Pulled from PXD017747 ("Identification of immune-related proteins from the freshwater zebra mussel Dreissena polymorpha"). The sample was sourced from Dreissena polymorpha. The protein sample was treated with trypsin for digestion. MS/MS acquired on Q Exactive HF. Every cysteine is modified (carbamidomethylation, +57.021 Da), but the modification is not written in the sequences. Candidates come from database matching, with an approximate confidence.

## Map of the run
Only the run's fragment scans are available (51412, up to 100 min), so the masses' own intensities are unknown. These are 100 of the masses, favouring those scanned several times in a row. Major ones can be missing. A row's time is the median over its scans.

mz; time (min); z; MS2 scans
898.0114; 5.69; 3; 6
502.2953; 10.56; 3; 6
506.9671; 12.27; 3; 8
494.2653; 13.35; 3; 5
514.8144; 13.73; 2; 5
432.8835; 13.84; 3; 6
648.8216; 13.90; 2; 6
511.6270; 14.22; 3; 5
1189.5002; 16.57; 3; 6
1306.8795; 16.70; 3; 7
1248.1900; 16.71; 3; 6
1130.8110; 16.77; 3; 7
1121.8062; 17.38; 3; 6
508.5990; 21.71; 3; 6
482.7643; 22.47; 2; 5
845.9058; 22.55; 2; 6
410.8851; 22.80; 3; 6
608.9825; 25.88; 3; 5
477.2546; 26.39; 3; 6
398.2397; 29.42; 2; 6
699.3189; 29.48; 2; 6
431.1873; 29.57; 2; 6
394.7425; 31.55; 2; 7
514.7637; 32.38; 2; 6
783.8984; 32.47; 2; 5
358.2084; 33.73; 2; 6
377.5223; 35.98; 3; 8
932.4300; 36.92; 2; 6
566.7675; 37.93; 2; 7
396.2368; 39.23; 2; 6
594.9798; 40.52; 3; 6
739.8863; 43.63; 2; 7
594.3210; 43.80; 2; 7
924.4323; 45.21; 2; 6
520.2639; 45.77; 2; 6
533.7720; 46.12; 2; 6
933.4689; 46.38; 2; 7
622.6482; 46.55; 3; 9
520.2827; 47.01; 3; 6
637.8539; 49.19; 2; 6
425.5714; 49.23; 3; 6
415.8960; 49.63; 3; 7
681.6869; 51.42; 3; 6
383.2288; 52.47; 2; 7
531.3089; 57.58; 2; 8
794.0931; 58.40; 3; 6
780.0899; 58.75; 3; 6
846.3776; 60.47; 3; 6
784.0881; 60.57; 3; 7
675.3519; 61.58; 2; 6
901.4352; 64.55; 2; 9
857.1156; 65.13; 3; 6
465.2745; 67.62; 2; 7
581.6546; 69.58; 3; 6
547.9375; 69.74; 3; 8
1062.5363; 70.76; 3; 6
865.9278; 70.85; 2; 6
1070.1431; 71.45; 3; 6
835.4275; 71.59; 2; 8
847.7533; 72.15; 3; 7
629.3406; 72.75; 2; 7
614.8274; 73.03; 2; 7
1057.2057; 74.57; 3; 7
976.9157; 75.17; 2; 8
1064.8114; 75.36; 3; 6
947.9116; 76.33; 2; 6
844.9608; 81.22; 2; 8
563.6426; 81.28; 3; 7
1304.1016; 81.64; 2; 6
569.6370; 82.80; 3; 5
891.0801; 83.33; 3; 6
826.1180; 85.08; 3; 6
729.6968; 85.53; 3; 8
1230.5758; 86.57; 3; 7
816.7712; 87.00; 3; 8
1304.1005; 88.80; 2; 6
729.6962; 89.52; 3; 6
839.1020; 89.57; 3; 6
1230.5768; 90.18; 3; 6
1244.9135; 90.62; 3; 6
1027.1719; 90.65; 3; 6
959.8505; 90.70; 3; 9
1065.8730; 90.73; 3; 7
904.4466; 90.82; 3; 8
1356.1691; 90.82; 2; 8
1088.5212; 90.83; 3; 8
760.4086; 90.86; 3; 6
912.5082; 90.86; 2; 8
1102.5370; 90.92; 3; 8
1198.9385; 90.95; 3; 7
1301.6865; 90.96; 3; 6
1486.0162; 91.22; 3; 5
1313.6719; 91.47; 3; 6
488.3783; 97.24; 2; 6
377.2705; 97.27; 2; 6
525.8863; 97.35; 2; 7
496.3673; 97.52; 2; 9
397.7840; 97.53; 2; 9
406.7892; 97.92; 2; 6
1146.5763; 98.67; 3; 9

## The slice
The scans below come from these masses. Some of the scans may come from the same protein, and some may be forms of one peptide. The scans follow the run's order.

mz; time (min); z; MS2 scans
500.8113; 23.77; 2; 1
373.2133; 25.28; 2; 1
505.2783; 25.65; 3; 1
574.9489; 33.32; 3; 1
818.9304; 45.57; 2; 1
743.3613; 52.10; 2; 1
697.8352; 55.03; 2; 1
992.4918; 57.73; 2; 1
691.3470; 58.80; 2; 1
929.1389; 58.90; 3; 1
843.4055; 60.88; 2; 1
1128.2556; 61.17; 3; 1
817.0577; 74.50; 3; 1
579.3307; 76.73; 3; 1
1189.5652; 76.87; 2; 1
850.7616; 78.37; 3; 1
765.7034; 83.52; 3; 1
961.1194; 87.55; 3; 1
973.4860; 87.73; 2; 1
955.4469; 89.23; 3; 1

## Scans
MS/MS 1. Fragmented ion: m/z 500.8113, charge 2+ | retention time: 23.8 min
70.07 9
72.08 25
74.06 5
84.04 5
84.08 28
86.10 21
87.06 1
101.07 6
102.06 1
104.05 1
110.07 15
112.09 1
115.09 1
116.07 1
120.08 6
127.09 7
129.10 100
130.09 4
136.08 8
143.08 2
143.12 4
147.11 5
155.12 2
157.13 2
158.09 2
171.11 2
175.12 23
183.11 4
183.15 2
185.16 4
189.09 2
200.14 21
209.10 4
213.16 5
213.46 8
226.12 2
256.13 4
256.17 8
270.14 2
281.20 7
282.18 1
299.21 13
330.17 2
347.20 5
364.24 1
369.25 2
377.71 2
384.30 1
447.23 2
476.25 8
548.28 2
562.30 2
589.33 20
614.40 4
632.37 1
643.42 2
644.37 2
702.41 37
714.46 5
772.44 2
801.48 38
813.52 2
Ion assignments: 72.08 imm. V, 74.06 imm. T, 84.04 imm. E-H2O, 84.08 imm. K-NH3, 86.10 imm. L/I, 102.06 imm. E, 112.09 imm. R-NH3, 158.09 y1-NH3, 175.12 y1, 183.11 b2-NH3, 185.16 internal-VI-CO, 200.14 b2, 213.16 internal-VI, 281.20 b3-H2O, 282.18 b3-NH3, 299.21 b3, 330.17 y3-NH3, 347.20 y3, 476.25 y4, 589.33 y5, 702.41 y6, 801.48 y7
Ranking:
  AKVILETAR 99%
Protein: Uncharacterized protein (DPMN_084086, A0A9D4BI99)

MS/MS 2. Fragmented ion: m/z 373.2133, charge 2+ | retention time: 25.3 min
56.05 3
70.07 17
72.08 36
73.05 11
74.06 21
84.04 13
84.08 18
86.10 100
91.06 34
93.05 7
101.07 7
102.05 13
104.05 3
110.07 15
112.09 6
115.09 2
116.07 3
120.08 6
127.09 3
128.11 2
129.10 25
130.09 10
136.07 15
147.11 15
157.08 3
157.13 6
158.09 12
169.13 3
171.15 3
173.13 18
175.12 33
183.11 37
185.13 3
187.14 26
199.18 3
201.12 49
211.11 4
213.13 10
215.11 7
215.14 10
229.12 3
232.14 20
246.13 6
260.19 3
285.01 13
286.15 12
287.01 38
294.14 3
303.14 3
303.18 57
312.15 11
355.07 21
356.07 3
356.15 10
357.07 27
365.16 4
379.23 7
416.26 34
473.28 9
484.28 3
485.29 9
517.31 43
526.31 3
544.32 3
Ion assignments: -
Ranking: none found

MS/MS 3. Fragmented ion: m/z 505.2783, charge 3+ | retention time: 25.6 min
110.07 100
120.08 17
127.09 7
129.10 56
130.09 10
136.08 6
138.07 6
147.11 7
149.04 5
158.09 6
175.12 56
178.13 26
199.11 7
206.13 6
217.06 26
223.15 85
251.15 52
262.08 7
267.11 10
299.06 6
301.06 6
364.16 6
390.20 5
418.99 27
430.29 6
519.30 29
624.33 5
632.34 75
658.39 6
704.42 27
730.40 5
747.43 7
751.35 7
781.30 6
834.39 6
Ion assignments: 110.07 imm. H, 158.09 y1-NH3, 175.12 y1, 223.15 a2, 251.15 b2, 267.11 internal-EH, 430.29 y3, 519.30 y8²⁺, 632.34 y10²⁺, 658.39 y5
Ranking:
  HLPEHELVEVRR 90%
Protein: Beta-ureidopropionase (DPMN_001585, A0A9D4RQZ1)

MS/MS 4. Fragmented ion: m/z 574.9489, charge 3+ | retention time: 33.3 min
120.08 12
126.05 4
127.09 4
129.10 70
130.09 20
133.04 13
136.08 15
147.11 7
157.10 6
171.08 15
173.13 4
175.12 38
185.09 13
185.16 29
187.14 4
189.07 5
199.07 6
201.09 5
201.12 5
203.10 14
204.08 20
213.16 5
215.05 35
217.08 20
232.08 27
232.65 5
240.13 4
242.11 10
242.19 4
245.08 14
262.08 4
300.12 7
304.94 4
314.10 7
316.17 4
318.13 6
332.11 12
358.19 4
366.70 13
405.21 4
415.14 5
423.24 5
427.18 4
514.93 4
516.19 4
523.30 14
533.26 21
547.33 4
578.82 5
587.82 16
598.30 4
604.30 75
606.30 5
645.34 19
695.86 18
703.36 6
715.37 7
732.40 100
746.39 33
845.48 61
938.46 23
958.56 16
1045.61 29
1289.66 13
Ion assignments: 133.04 imm. C(cam), 173.13 internal-SL-CO, 175.12 y1, 185.09 internal-TT-H2O, 199.07 internal-TD-H2O, 201.12 internal-SL, 203.10 internal-TT, 204.08 a2, 217.08 internal-TD, 232.08 b2, 242.19 internal-IK, 245.08 internal-DE, 262.08 internal-CT, 300.12 internal-TTD-H2O, 314.10 internal-DES-H2O, 318.13 internal-TTD, 332.11 internal-DES, 358.19 y6-NH3²⁺, 366.70 y6²⁺, 405.21 y3, 423.24 y7²⁺, 523.30 y9²⁺, 578.82 y10-H2O²⁺, 587.82 y10²⁺, 604.30 y5, 645.34 y11²⁺, 695.86 y12²⁺, 715.37 y6-NH3, 732.40 y6, 746.39 y13²⁺, 845.48 y7, 958.56 y8, 1045.61 y9, 1289.66 y11
Ranking:
  ACTTDESLIKAQTER 99%
Protein: Uncharacterized protein (DPMN_084086, A0A9D4BI99)

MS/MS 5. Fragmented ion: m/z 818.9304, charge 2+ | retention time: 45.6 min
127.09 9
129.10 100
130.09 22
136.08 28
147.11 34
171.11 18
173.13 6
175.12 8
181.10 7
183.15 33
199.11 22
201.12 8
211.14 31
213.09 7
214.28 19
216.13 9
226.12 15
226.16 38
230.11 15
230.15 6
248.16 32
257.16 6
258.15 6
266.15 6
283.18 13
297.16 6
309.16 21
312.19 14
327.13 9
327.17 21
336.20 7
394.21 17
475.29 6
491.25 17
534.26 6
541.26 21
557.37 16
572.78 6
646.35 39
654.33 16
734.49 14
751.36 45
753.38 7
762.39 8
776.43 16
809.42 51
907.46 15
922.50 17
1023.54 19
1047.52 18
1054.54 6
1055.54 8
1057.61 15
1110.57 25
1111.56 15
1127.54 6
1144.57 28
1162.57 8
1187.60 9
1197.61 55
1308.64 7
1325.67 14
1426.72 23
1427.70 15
Ion assignments: 129.10 y1-H2O, 130.09 y1-NH3, 136.08 imm. Y, 147.11 y1, 171.11 internal-PT-CO, 181.10 internal-PT-H2O, 183.15 a2, 199.11 internal-PT, 211.14 b2, 230.11 internal-TQ, 230.15 y2-H2O, 248.16 y2, 309.16 internal-PTQ-H2O, 312.19 b3, 327.17 internal-PTQ, 475.29 y4, 646.35 y6, 654.33 y12-H2O²⁺, 753.38 y14-H2O²⁺, 762.39 y14²⁺, 809.42 y7, 922.50 y8, 1023.54 y9, 1110.57 y10, 1144.57 b11-H2O, 1162.57 b11, 1197.61 y11, 1308.64 y12-NH3, 1325.67 y12, 1426.72 y13
Ranking:
  LPTQSSTLYGNNITK 99%
Protein: proton-translocating NAD(P)(+) transhydrogenase (DPMN_020978, A0A9D4NHS1)

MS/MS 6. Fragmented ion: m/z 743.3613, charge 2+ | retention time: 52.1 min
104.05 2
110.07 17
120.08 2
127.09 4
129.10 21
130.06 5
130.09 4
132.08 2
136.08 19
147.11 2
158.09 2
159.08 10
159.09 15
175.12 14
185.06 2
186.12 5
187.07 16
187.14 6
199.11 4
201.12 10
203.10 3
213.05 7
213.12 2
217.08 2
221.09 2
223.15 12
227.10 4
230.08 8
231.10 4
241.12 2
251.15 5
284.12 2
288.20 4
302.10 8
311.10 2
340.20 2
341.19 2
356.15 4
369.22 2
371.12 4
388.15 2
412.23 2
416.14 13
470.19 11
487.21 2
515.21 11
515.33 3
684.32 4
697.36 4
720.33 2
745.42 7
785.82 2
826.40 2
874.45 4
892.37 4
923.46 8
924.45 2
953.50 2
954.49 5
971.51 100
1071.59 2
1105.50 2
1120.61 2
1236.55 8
Ion assignments: 158.09 y1-NH3, 159.08 a2, 175.12 y1, 187.07 b2, 199.11 internal-PE-CO, 203.10 internal-ET-CO, 227.10 internal-PE, 230.08 internal-DN, 231.10 internal-ET, 288.20 y2, 302.10 b3, 388.15 a4, 416.14 b4, 515.21 b5, 515.33 y4, 684.32 internal-PETENI, 745.42 y6, 953.50 y8-H2O, 954.49 y8-NH3, 971.51 y8
Ranking:
  DADNVPETENIIR 99%
Protein: Nuclear pore complex protein Nup98-Nup96 (DPMN_116214, A0A9D4KNB4)

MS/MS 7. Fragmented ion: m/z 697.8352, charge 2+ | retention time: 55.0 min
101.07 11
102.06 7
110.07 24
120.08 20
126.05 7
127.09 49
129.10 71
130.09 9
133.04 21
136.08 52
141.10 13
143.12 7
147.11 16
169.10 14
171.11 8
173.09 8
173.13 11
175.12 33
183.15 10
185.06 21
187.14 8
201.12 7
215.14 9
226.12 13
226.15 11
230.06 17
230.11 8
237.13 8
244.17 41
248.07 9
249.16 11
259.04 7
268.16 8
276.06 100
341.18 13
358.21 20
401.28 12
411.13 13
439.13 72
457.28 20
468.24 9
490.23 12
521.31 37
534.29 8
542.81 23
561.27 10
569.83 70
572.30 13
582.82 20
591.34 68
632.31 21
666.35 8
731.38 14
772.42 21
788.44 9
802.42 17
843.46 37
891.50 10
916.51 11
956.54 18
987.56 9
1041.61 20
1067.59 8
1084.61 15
Ion assignments: 129.10 y1-H2O, 130.09 y1-NH3, 133.04 a1, 136.08 imm. Y, 147.11 y1, 226.15 y2-H2O, 244.17 y2, 248.07 a2, 276.06 b2, 341.18 y3-NH3, 358.21 y3, 411.13 a3, 439.13 b3, 457.28 y4, 572.30 y5, 772.42 y7, 843.46 y8, 956.54 y9
Ranking:
  CDYLATVDVNPK 99%
Protein: Methanethiol oxidase (DPMN_140321, A0A9D4GA85)

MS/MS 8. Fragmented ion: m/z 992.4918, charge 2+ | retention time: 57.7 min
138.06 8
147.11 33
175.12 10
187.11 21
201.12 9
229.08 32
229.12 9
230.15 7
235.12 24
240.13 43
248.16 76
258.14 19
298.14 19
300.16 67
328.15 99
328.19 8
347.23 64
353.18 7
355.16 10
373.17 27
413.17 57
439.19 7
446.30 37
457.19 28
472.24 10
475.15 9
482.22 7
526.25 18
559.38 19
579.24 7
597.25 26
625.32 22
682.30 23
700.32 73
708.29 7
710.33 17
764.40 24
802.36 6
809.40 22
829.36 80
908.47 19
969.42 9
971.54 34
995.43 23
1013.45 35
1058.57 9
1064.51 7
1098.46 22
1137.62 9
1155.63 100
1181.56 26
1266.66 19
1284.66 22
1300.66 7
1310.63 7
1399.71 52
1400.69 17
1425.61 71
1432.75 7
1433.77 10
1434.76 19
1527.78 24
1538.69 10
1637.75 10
Ion assignments: 147.11 y1, 201.12 internal-VT, 229.08 b2, 229.12 internal-VE, 230.15 y2-H2O, 240.13 internal-EK-H2O, 248.16 y2, 258.14 internal-EK, 298.14 internal-PAE, 300.16 a3, 328.15 b3, 347.23 y3, 353.18 internal-PSPA, 355.16 internal-EKD-H2O, 373.17 internal-EKD, 413.17 internal-PAED, 439.19 b4-H2O, 446.30 y4, 457.19 b4, 472.24 internal-DVEK, 526.25 internal-PAEDI, 559.38 y5, 597.25 internal-PSPAED, 625.32 internal-PAEDIV, 682.30 b6-H2O, 700.32 b6, 764.40 y14²⁺, 829.36 b7, 971.54 y9, 995.43 b9-H2O, 1013.45 b9, 1058.57 y10, 1137.62 y11-H2O, 1155.63 y11, 1266.66 y12-H2O, 1284.66 y12, 1399.71 y13, 1425.61 b13, 1527.78 y14, 1538.69 b14, 1637.75 b15
Ranking:
  (+42.01)-ADVEKDEPSPAEDIVVTK 99%
Protein: Peptidase M24 domain-containing protein (DPMN_031729, A0A9D4M2N9)

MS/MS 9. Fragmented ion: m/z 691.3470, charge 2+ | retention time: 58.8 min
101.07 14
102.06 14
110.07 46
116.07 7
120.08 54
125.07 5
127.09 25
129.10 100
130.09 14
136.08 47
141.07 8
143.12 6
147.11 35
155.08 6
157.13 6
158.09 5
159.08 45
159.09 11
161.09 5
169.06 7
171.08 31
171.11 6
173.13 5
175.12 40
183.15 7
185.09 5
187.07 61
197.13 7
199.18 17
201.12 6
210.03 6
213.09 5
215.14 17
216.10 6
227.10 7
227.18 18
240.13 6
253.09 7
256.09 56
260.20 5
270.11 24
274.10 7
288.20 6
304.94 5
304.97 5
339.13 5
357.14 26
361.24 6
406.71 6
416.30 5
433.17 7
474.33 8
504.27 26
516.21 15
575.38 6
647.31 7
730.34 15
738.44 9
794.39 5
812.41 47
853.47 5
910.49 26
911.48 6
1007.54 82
Ion assignments: 127.09 internal-PG-CO, 129.10 y1-H2O, 130.09 y1-NH3, 136.08 imm. Y, 147.11 y1, 155.08 internal-PG, 159.08 a2, 169.06 b2-H2O, 187.07 b2, 197.13 internal-TL-H2O, 215.14 internal-TL, 256.09 b3-H2O, 260.20 y2, 270.11 internal-PGD, 274.10 b3, 357.14 b4-H2O, 361.24 y3, 433.17 internal-PGDY, 474.33 y4, 504.27 y9²⁺, 575.38 y5, 738.44 y6, 853.47 y7, 910.49 y8, 1007.54 y9
Ranking:
  DASTPGDYTLTLK 99%
Protein: SH2 domain-containing protein (DPMN_017010, A0A9D4S7Q4)

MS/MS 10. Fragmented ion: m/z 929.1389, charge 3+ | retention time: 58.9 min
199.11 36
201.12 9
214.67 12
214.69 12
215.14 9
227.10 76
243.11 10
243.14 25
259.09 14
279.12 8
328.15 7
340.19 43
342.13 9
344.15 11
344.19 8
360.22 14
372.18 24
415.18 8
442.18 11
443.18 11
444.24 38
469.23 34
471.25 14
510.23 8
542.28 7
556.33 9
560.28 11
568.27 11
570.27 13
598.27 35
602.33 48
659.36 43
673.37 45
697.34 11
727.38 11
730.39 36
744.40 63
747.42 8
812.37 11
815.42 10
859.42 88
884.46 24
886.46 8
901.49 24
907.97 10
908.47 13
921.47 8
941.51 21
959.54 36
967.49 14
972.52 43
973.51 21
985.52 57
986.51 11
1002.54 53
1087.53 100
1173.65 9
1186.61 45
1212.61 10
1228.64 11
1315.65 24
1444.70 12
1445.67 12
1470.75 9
Ion assignments: -
Ranking: unidentified

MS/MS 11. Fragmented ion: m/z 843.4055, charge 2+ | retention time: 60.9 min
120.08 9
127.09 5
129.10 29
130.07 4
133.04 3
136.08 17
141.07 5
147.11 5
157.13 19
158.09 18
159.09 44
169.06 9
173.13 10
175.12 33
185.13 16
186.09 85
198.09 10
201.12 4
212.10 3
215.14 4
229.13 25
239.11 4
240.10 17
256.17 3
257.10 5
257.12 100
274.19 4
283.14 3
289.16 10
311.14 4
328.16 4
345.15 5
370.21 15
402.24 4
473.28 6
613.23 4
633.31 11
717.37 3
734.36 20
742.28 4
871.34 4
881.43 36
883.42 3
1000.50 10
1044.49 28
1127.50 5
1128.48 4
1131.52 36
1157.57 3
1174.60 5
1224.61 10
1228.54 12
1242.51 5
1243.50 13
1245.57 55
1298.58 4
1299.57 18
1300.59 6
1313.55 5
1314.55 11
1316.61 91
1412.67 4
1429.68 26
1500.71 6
Ion assignments: 120.08 imm. F, 133.04 imm. C(cam), 136.08 imm. Y, 157.13 internal-AI-CO, 158.09 a2, 169.06 b2-NH3, 175.12 y1, 185.13 internal-AI, 186.09 b2, 229.13 a3, 239.11 b3-H2O, 240.10 b3-NH3, 256.17 internal-AAI, 257.12 b3, 289.16 y2, 311.14 internal-YF, 370.21 b4, 402.24 y3, 473.28 y4, 633.31 y5, 734.36 y6, 881.43 y7, 1044.49 y8, 1131.52 y9, 1228.54 y10-NH3, 1245.57 y10, 1298.58 y11-H2O, 1299.57 y11-NH3, 1316.61 y11, 1412.67 y12-NH3, 1429.68 y12, 1500.71 y13
Ranking:
  NAAIANSYFTCAINR 99%
Protein: Beta-ureidopropionase (DPMN_001585, A0A9D4RQZ1)

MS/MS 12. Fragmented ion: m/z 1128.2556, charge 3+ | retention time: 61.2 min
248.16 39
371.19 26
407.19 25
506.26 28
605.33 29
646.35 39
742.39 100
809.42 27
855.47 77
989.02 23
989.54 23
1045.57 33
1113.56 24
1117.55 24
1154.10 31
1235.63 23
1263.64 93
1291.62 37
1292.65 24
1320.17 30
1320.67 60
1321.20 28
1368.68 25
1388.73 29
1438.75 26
Ion assignments: 248.16 y2, 407.19 b3, 506.26 b4, 605.33 b5, 646.35 y6, 742.39 b6, 809.42 y7, 855.47 b7, 989.02 y18²⁺, 1045.57 y19²⁺, 1263.64 y23²⁺, 1291.62 b11, 1320.17 y24²⁺, 1320.67 y24²⁺ M+1, 1388.73 y25²⁺
Ranking:
  YKDVVHIGYTDLPSRLPTQSSTLYGNNITK selected as M+2 90%
Protein: proton-translocating NAD(P)(+) transhydrogenase (DPMN_020978, A0A9D4NHS1)

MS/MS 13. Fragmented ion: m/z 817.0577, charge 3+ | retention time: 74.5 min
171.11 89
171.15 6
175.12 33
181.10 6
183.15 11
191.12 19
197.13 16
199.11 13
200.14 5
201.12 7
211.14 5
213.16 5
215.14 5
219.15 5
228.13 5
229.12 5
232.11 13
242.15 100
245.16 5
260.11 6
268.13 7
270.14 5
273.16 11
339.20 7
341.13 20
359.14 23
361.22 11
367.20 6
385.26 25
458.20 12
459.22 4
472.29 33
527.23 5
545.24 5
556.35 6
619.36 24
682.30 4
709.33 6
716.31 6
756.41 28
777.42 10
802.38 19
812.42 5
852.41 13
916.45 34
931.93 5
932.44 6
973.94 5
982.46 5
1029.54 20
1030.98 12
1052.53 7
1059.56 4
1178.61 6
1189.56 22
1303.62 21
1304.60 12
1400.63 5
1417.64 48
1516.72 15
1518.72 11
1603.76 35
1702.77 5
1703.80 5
Ion assignments: 171.11 b2, 175.12 y1, 181.10 internal-PT-H2O, 183.15 internal-PL-CO, 199.11 internal-PT, 211.14 internal-PL, 228.13 y4-NH3²⁺, 232.11 internal-CV-CO, 242.15 b3, 260.11 internal-CV, 341.13 internal-PTC-H2O, 359.14 internal-PTC, 385.26 y3, 458.20 internal-PTCV, 472.29 y4, 545.24 internal-PTCVS, 619.36 y5, 709.33 y11²⁺, 756.41 y6, 802.38 y13²⁺, 916.45 y7, 931.93 y15²⁺, 973.94 y16-NH3²⁺, 982.46 y16²⁺, 1029.54 y8, 1030.98 y17²⁺, 1189.56 y9, 1303.62 y10, 1400.63 y11-NH3, 1417.64 y11, 1516.72 y12, 1603.76 y13
Ranking:
  GIAFPTCVSVNNCICHFSPLR 99%
Protein: Peptidase M24 domain-containing protein (DPMN_031729, A0A9D4M2N9)

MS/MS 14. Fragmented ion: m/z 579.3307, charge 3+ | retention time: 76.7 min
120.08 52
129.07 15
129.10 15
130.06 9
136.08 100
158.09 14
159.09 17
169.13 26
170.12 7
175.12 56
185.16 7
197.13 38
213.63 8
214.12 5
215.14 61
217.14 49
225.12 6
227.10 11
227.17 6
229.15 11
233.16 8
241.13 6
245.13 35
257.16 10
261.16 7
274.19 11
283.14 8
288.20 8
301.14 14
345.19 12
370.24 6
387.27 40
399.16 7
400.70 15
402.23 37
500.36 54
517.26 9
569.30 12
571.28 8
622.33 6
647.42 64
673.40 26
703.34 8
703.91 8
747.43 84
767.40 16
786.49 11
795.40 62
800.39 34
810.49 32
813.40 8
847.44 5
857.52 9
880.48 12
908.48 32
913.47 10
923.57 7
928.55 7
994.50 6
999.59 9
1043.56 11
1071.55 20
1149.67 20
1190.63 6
Ion assignments: 120.08 imm. F, 136.08 imm. Y, 158.09 y1-NH3, 175.12 y1, 215.14 a2, 225.12 b2-H2O, 227.10 internal-PE, 227.17 internal-LL, 233.16 internal-FL-CO, 257.16 y2-NH3, 261.16 internal-FL, 274.19 y2, 345.19 internal-STR, 370.24 y3-NH3, 387.27 y3, 500.36 y4, 569.30 b5-H2O, 647.42 y5, 703.91 y11²⁺, 747.43 y12²⁺, 795.40 b7-H2O, 810.49 y6, 813.40 b7, 908.48 b8-H2O, 923.57 y7, 1071.55 b9-H2O, 1149.67 y9
Ranking:
  EISTRPEIYFLLVR 99%
Protein: Phosphoinositide phospholipase C (DPMN_018335, A0A9D4S899)

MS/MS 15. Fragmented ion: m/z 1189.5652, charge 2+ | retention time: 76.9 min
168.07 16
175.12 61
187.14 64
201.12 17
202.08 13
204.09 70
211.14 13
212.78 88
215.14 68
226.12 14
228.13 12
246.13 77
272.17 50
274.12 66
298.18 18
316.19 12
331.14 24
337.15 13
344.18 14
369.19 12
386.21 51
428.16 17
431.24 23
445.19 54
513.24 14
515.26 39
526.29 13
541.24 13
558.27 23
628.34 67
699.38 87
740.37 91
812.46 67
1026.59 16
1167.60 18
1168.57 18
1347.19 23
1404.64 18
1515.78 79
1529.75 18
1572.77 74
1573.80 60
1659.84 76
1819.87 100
Ion assignments: 175.12 y1, 187.14 internal-TL-CO, 215.14 internal-TL, 228.13 internal-NI, 246.13 a2, 272.17 y2, 274.12 b2, 331.14 b3, 369.19 y3-NH3, 386.21 y3, 428.16 b4-NH3, 445.19 b4, 515.26 y4, 541.24 b5-NH3, 558.27 b5, 628.34 y5, 699.38 y6, 812.46 y7, 1026.59 y9, 1515.78 y13, 1659.84 y15, 1819.87 y16
Ranking:
  CLGNICSGPNDYTLLALENPR selected as M+1 99%
Protein: Importin subunit alpha (DPMN_018212, A0A9D4NGR0)

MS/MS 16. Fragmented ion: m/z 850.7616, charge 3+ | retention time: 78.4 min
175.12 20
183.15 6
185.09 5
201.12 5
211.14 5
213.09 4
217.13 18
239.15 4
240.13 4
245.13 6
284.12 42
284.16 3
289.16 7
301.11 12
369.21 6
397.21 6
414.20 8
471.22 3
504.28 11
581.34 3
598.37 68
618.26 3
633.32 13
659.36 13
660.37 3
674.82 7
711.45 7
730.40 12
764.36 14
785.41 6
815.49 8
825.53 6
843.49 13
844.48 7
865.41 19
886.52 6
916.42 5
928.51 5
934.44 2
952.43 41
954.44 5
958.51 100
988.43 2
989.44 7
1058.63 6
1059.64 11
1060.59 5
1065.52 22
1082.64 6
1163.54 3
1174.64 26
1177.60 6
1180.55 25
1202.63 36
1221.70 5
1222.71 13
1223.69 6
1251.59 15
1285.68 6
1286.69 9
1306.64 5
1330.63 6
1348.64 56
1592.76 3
Ion assignments: 175.12 y1, 185.09 internal-DP-CO, 201.12 internal-LS, 213.09 internal-DP, 217.13 internal-PF-CO, 239.15 b2-NH3, 245.13 internal-PF, 284.12 internal-PAD, 397.21 internal-ALDP, 504.28 y4, 633.32 y5, 659.36 b5, 674.82 y12²⁺, 730.40 b6, 764.36 y6, 815.49 a7, 843.49 b7, 865.41 y7, 934.44 y8-H2O, 952.43 y8, 958.51 b8, 1065.52 y9, 1174.64 a10, 1180.55 y10, 1202.63 b10, 1251.59 y11, 1330.63 y12-H2O, 1348.64 y12, 1592.76 y14
Ranking:
  VRQFQALDPFPADLSTMESLER 99%
Protein: Uncharacterized protein (DPMN_084086, A0A9D4BI99)

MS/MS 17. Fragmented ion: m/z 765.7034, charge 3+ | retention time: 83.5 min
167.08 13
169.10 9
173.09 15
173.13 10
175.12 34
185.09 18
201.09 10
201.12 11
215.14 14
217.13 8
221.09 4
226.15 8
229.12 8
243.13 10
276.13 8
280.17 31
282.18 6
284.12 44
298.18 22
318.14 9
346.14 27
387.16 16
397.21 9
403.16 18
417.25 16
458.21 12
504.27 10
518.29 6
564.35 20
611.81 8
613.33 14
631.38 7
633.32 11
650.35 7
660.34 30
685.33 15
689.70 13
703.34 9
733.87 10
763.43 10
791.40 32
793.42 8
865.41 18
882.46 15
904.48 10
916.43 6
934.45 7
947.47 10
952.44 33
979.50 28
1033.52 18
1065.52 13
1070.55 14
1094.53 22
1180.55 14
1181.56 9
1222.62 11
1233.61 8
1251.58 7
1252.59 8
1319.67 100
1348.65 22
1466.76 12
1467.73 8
Compared with scan 16, this peptide measures about 255.17 Da lighter. The peaks in common include scan 16's y4, y5, y7, y8, y9, y10, y11 and y12. Moved by the same mass: that scan's b8 to 703.34 (b6 here), b10 to 947.47 (b8 here).
Ion assignments: 175.12 y1, 276.13 b2, 284.12 internal-PAD, 387.16 b3-NH3, 397.21 internal-ALDP, 417.25 y3, 458.21 b4-NH3, 504.27 y4, 633.32 y5, 685.33 b6-H2O, 703.34 b6, 865.41 y7, 934.45 y8-H2O, 947.47 b8, 952.44 y8, 1065.52 y9, 1180.55 y10, 1251.58 y11, 1348.65 y12
Ranking:
  QFQALDPFPADLSTMESLER 99%
Protein: Uncharacterized protein (DPMN_084086, A0A9D4BI99)

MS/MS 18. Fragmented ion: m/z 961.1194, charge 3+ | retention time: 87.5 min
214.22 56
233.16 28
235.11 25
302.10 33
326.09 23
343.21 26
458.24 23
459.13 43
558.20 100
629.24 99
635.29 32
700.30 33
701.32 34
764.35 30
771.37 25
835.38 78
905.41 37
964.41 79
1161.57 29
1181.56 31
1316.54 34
Ion assignments: 235.11 b2, 635.29 y5, 764.35 y6, 771.37 y7-CH4SO, 835.38 y7, 964.41 y8, 1316.54 b12
Ranking:
  YASNADYLSTDDLLLFLEAEQGM(+15.99)QR selected as M+2 85%
  anything else 15%
Protein: Phosphoinositide phospholipase C (DPMN_018335, A0A9D4S899)

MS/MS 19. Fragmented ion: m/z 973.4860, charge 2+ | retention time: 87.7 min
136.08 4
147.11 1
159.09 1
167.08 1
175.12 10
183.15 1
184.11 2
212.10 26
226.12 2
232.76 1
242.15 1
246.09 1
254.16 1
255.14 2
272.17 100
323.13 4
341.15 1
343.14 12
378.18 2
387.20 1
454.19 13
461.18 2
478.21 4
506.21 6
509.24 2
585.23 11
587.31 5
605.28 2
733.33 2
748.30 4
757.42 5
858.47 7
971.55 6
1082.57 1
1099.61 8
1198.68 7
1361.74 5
Ion assignments: 136.08 imm. Y, 175.12 y1, 184.11 internal-PN-CO, 212.10 internal-PN, 242.15 internal-QL, 246.09 internal-NM, 254.16 y2-H2O, 255.14 y2-NH3, 272.17 y2, 323.13 internal-EPN-H2O, 341.15 internal-EPN, 343.14 internal-PNM, 387.20 y3, 454.19 b4, 506.21 internal-PNMY, 585.23 b5, 587.31 y5, 605.28 internal-PNMYV, 733.33 internal-PNMYVQ, 748.30 b6, 757.42 y7, 858.47 y8, 971.55 y9, 1099.61 y10, 1198.68 y11, 1361.74 y12
Ranking:
  (+42.01)-AEPNMYVQLTGLSLDPR 99%
Protein: SH2 domain-containing protein (DPMN_017010, A0A9D4S7Q4)

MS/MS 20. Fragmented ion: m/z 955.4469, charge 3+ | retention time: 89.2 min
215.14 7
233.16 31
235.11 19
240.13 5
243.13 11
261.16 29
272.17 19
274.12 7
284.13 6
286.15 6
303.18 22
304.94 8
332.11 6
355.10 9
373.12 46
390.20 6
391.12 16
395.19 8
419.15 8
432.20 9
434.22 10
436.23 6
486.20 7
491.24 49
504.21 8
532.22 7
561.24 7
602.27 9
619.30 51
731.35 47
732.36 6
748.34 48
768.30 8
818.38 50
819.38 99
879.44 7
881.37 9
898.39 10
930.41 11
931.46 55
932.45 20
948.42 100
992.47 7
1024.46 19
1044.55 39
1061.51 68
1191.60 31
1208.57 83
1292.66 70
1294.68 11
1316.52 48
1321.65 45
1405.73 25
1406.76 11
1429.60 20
Ion assignments: 215.14 internal-LE-CO, 233.16 internal-LF-CO, 235.11 b2, 243.13 internal-LE, 261.16 internal-LF, 286.15 y2-NH3, 303.18 y2, 332.11 internal-TDD, 434.22 y3, 491.24 y4, 602.27 y5-NH3, 619.30 y5, 748.34 y6, 819.38 y7, 881.37 b8-NH3, 898.39 b8, 930.41 y8-H2O, 931.46 y16-NH3²⁺, 948.42 y8, 1061.51 y9, 1208.57 y10, 1316.52 b12, 1321.65 y11, 1429.60 b13
Ranking:
  YASNADYLSTDDLLLFLEAEQGMQR selected as M+1 80%
  YASN(+0.98)ADYLSTDDLLLFLEAEQGMQR 10%
A deamidated peptide is hard to tell from a heavier isotope of the unmodified one.
Protein: Phosphoinositide phospholipase C (DPMN_018335, A0A9D4S899)

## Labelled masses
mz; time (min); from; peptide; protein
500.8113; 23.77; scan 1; AKVILETAR; Uncharacterized protein (A0A9D4BI99)
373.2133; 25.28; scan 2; not assigned; -
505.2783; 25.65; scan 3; HLPEHELVEVRR; Beta-ureidopropionase (A0A9D4RQZ1)
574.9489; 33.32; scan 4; ACTTDESLIKAQTER; Uncharacterized protein (A0A9D4BI99)
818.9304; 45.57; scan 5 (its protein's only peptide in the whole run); LPTQSSTLYGNNITK; proton-translocating NAD(P)(+) transhydrogenase (A0A9D4NHS1) (rests on one peptide)
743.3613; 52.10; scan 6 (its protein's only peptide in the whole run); DADNVPETENIIR; Nuclear pore complex protein Nup98-Nup96 (A0A9D4KNB4) (rests on one peptide)
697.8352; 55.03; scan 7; CDYLATVDVNPK; Methanethiol oxidase (A0A9D4GA85)
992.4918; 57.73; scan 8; (+42.01)-ADVEKDEPSPAEDIVVTK; Peptidase M24 domain-containing protein (A0A9D4M2N9)
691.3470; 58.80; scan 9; DASTPGDYTLTLK; SH2 domain-containing protein (A0A9D4S7Q4)
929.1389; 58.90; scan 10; not assigned; -
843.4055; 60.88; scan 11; NAAIANSYFTCAINR; Beta-ureidopropionase (A0A9D4RQZ1)
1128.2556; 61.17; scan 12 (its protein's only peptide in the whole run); YKDVVHIGYTDLPSRLPTQSSTLYGNNITK selected as M+2; proton-translocating NAD(P)(+) transhydrogenase (A0A9D4NHS1) (rests on one peptide)
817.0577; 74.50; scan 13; GIAFPTCVSVNNCICHFSPLR; Peptidase M24 domain-containing protein (A0A9D4M2N9)
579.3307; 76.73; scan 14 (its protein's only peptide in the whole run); EISTRPEIYFLLVR; Phosphoinositide phospholipase C (A0A9D4S899) (rests on one peptide)
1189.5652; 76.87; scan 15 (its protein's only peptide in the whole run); CLGNICSGPNDYTLLALENPR selected as M+1; Importin subunit alpha (A0A9D4NGR0) (rests on one peptide)
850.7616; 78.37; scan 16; VRQFQALDPFPADLSTMESLER; Uncharacterized protein (A0A9D4BI99)
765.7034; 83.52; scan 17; QFQALDPFPADLSTMESLER; Uncharacterized protein (A0A9D4BI99)
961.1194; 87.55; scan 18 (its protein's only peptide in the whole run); YASNADYLSTDDLLLFLEAEQGM(+15.99)QR selected as M+2; Phosphoinositide phospholipase C (A0A9D4S899) (rests on one peptide)
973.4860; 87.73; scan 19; (+42.01)-AEPNMYVQLTGLSLDPR; SH2 domain-containing protein (A0A9D4S7Q4)
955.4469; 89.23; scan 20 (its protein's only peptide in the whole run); YASNADYLSTDDLLLFLEAEQGMQR selected as M+1 (uncertain); Phosphoinositide phospholipase C (A0A9D4S899) (rests on one peptide)

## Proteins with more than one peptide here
- Scans 1, 4, 16 and 17: 4 peptides of Uncharacterized protein (DPMN_084086, A0A9D4BI99). These scans cover residues 52-66, 130-151 and 216-224 of its 233 residues.
- Scans 3 and 11: 2 peptides of Beta-ureidopropionase (DPMN_001585, A0A9D4RQZ1). These scans cover residues 15-26 and 273-287 of its 384 residues.
- Scans 5 and 12: 2 peptides of proton-translocating NAD(P)(+) transhydrogenase (DPMN_020978, A0A9D4NHS1). These scans cover residues 33-62 of its 361 residues.
- Scans 8 and 13: 2 peptides of Peptidase M24 domain-containing protein (DPMN_031729, A0A9D4M2N9). These scans cover residues 2-19 and 72-92 of its 209 residues.
- Scans 9 and 19: 2 peptides of SH2 domain-containing protein (DPMN_017010, A0A9D4S7Q4). These scans cover residues 2-18 and 73-85 of its 423 residues.
- Scans 14, 18 and 20: 2 peptides of Phosphoinositide phospholipase C (DPMN_018335, A0A9D4S899). These scans cover residues 45-83 of its 187 residues.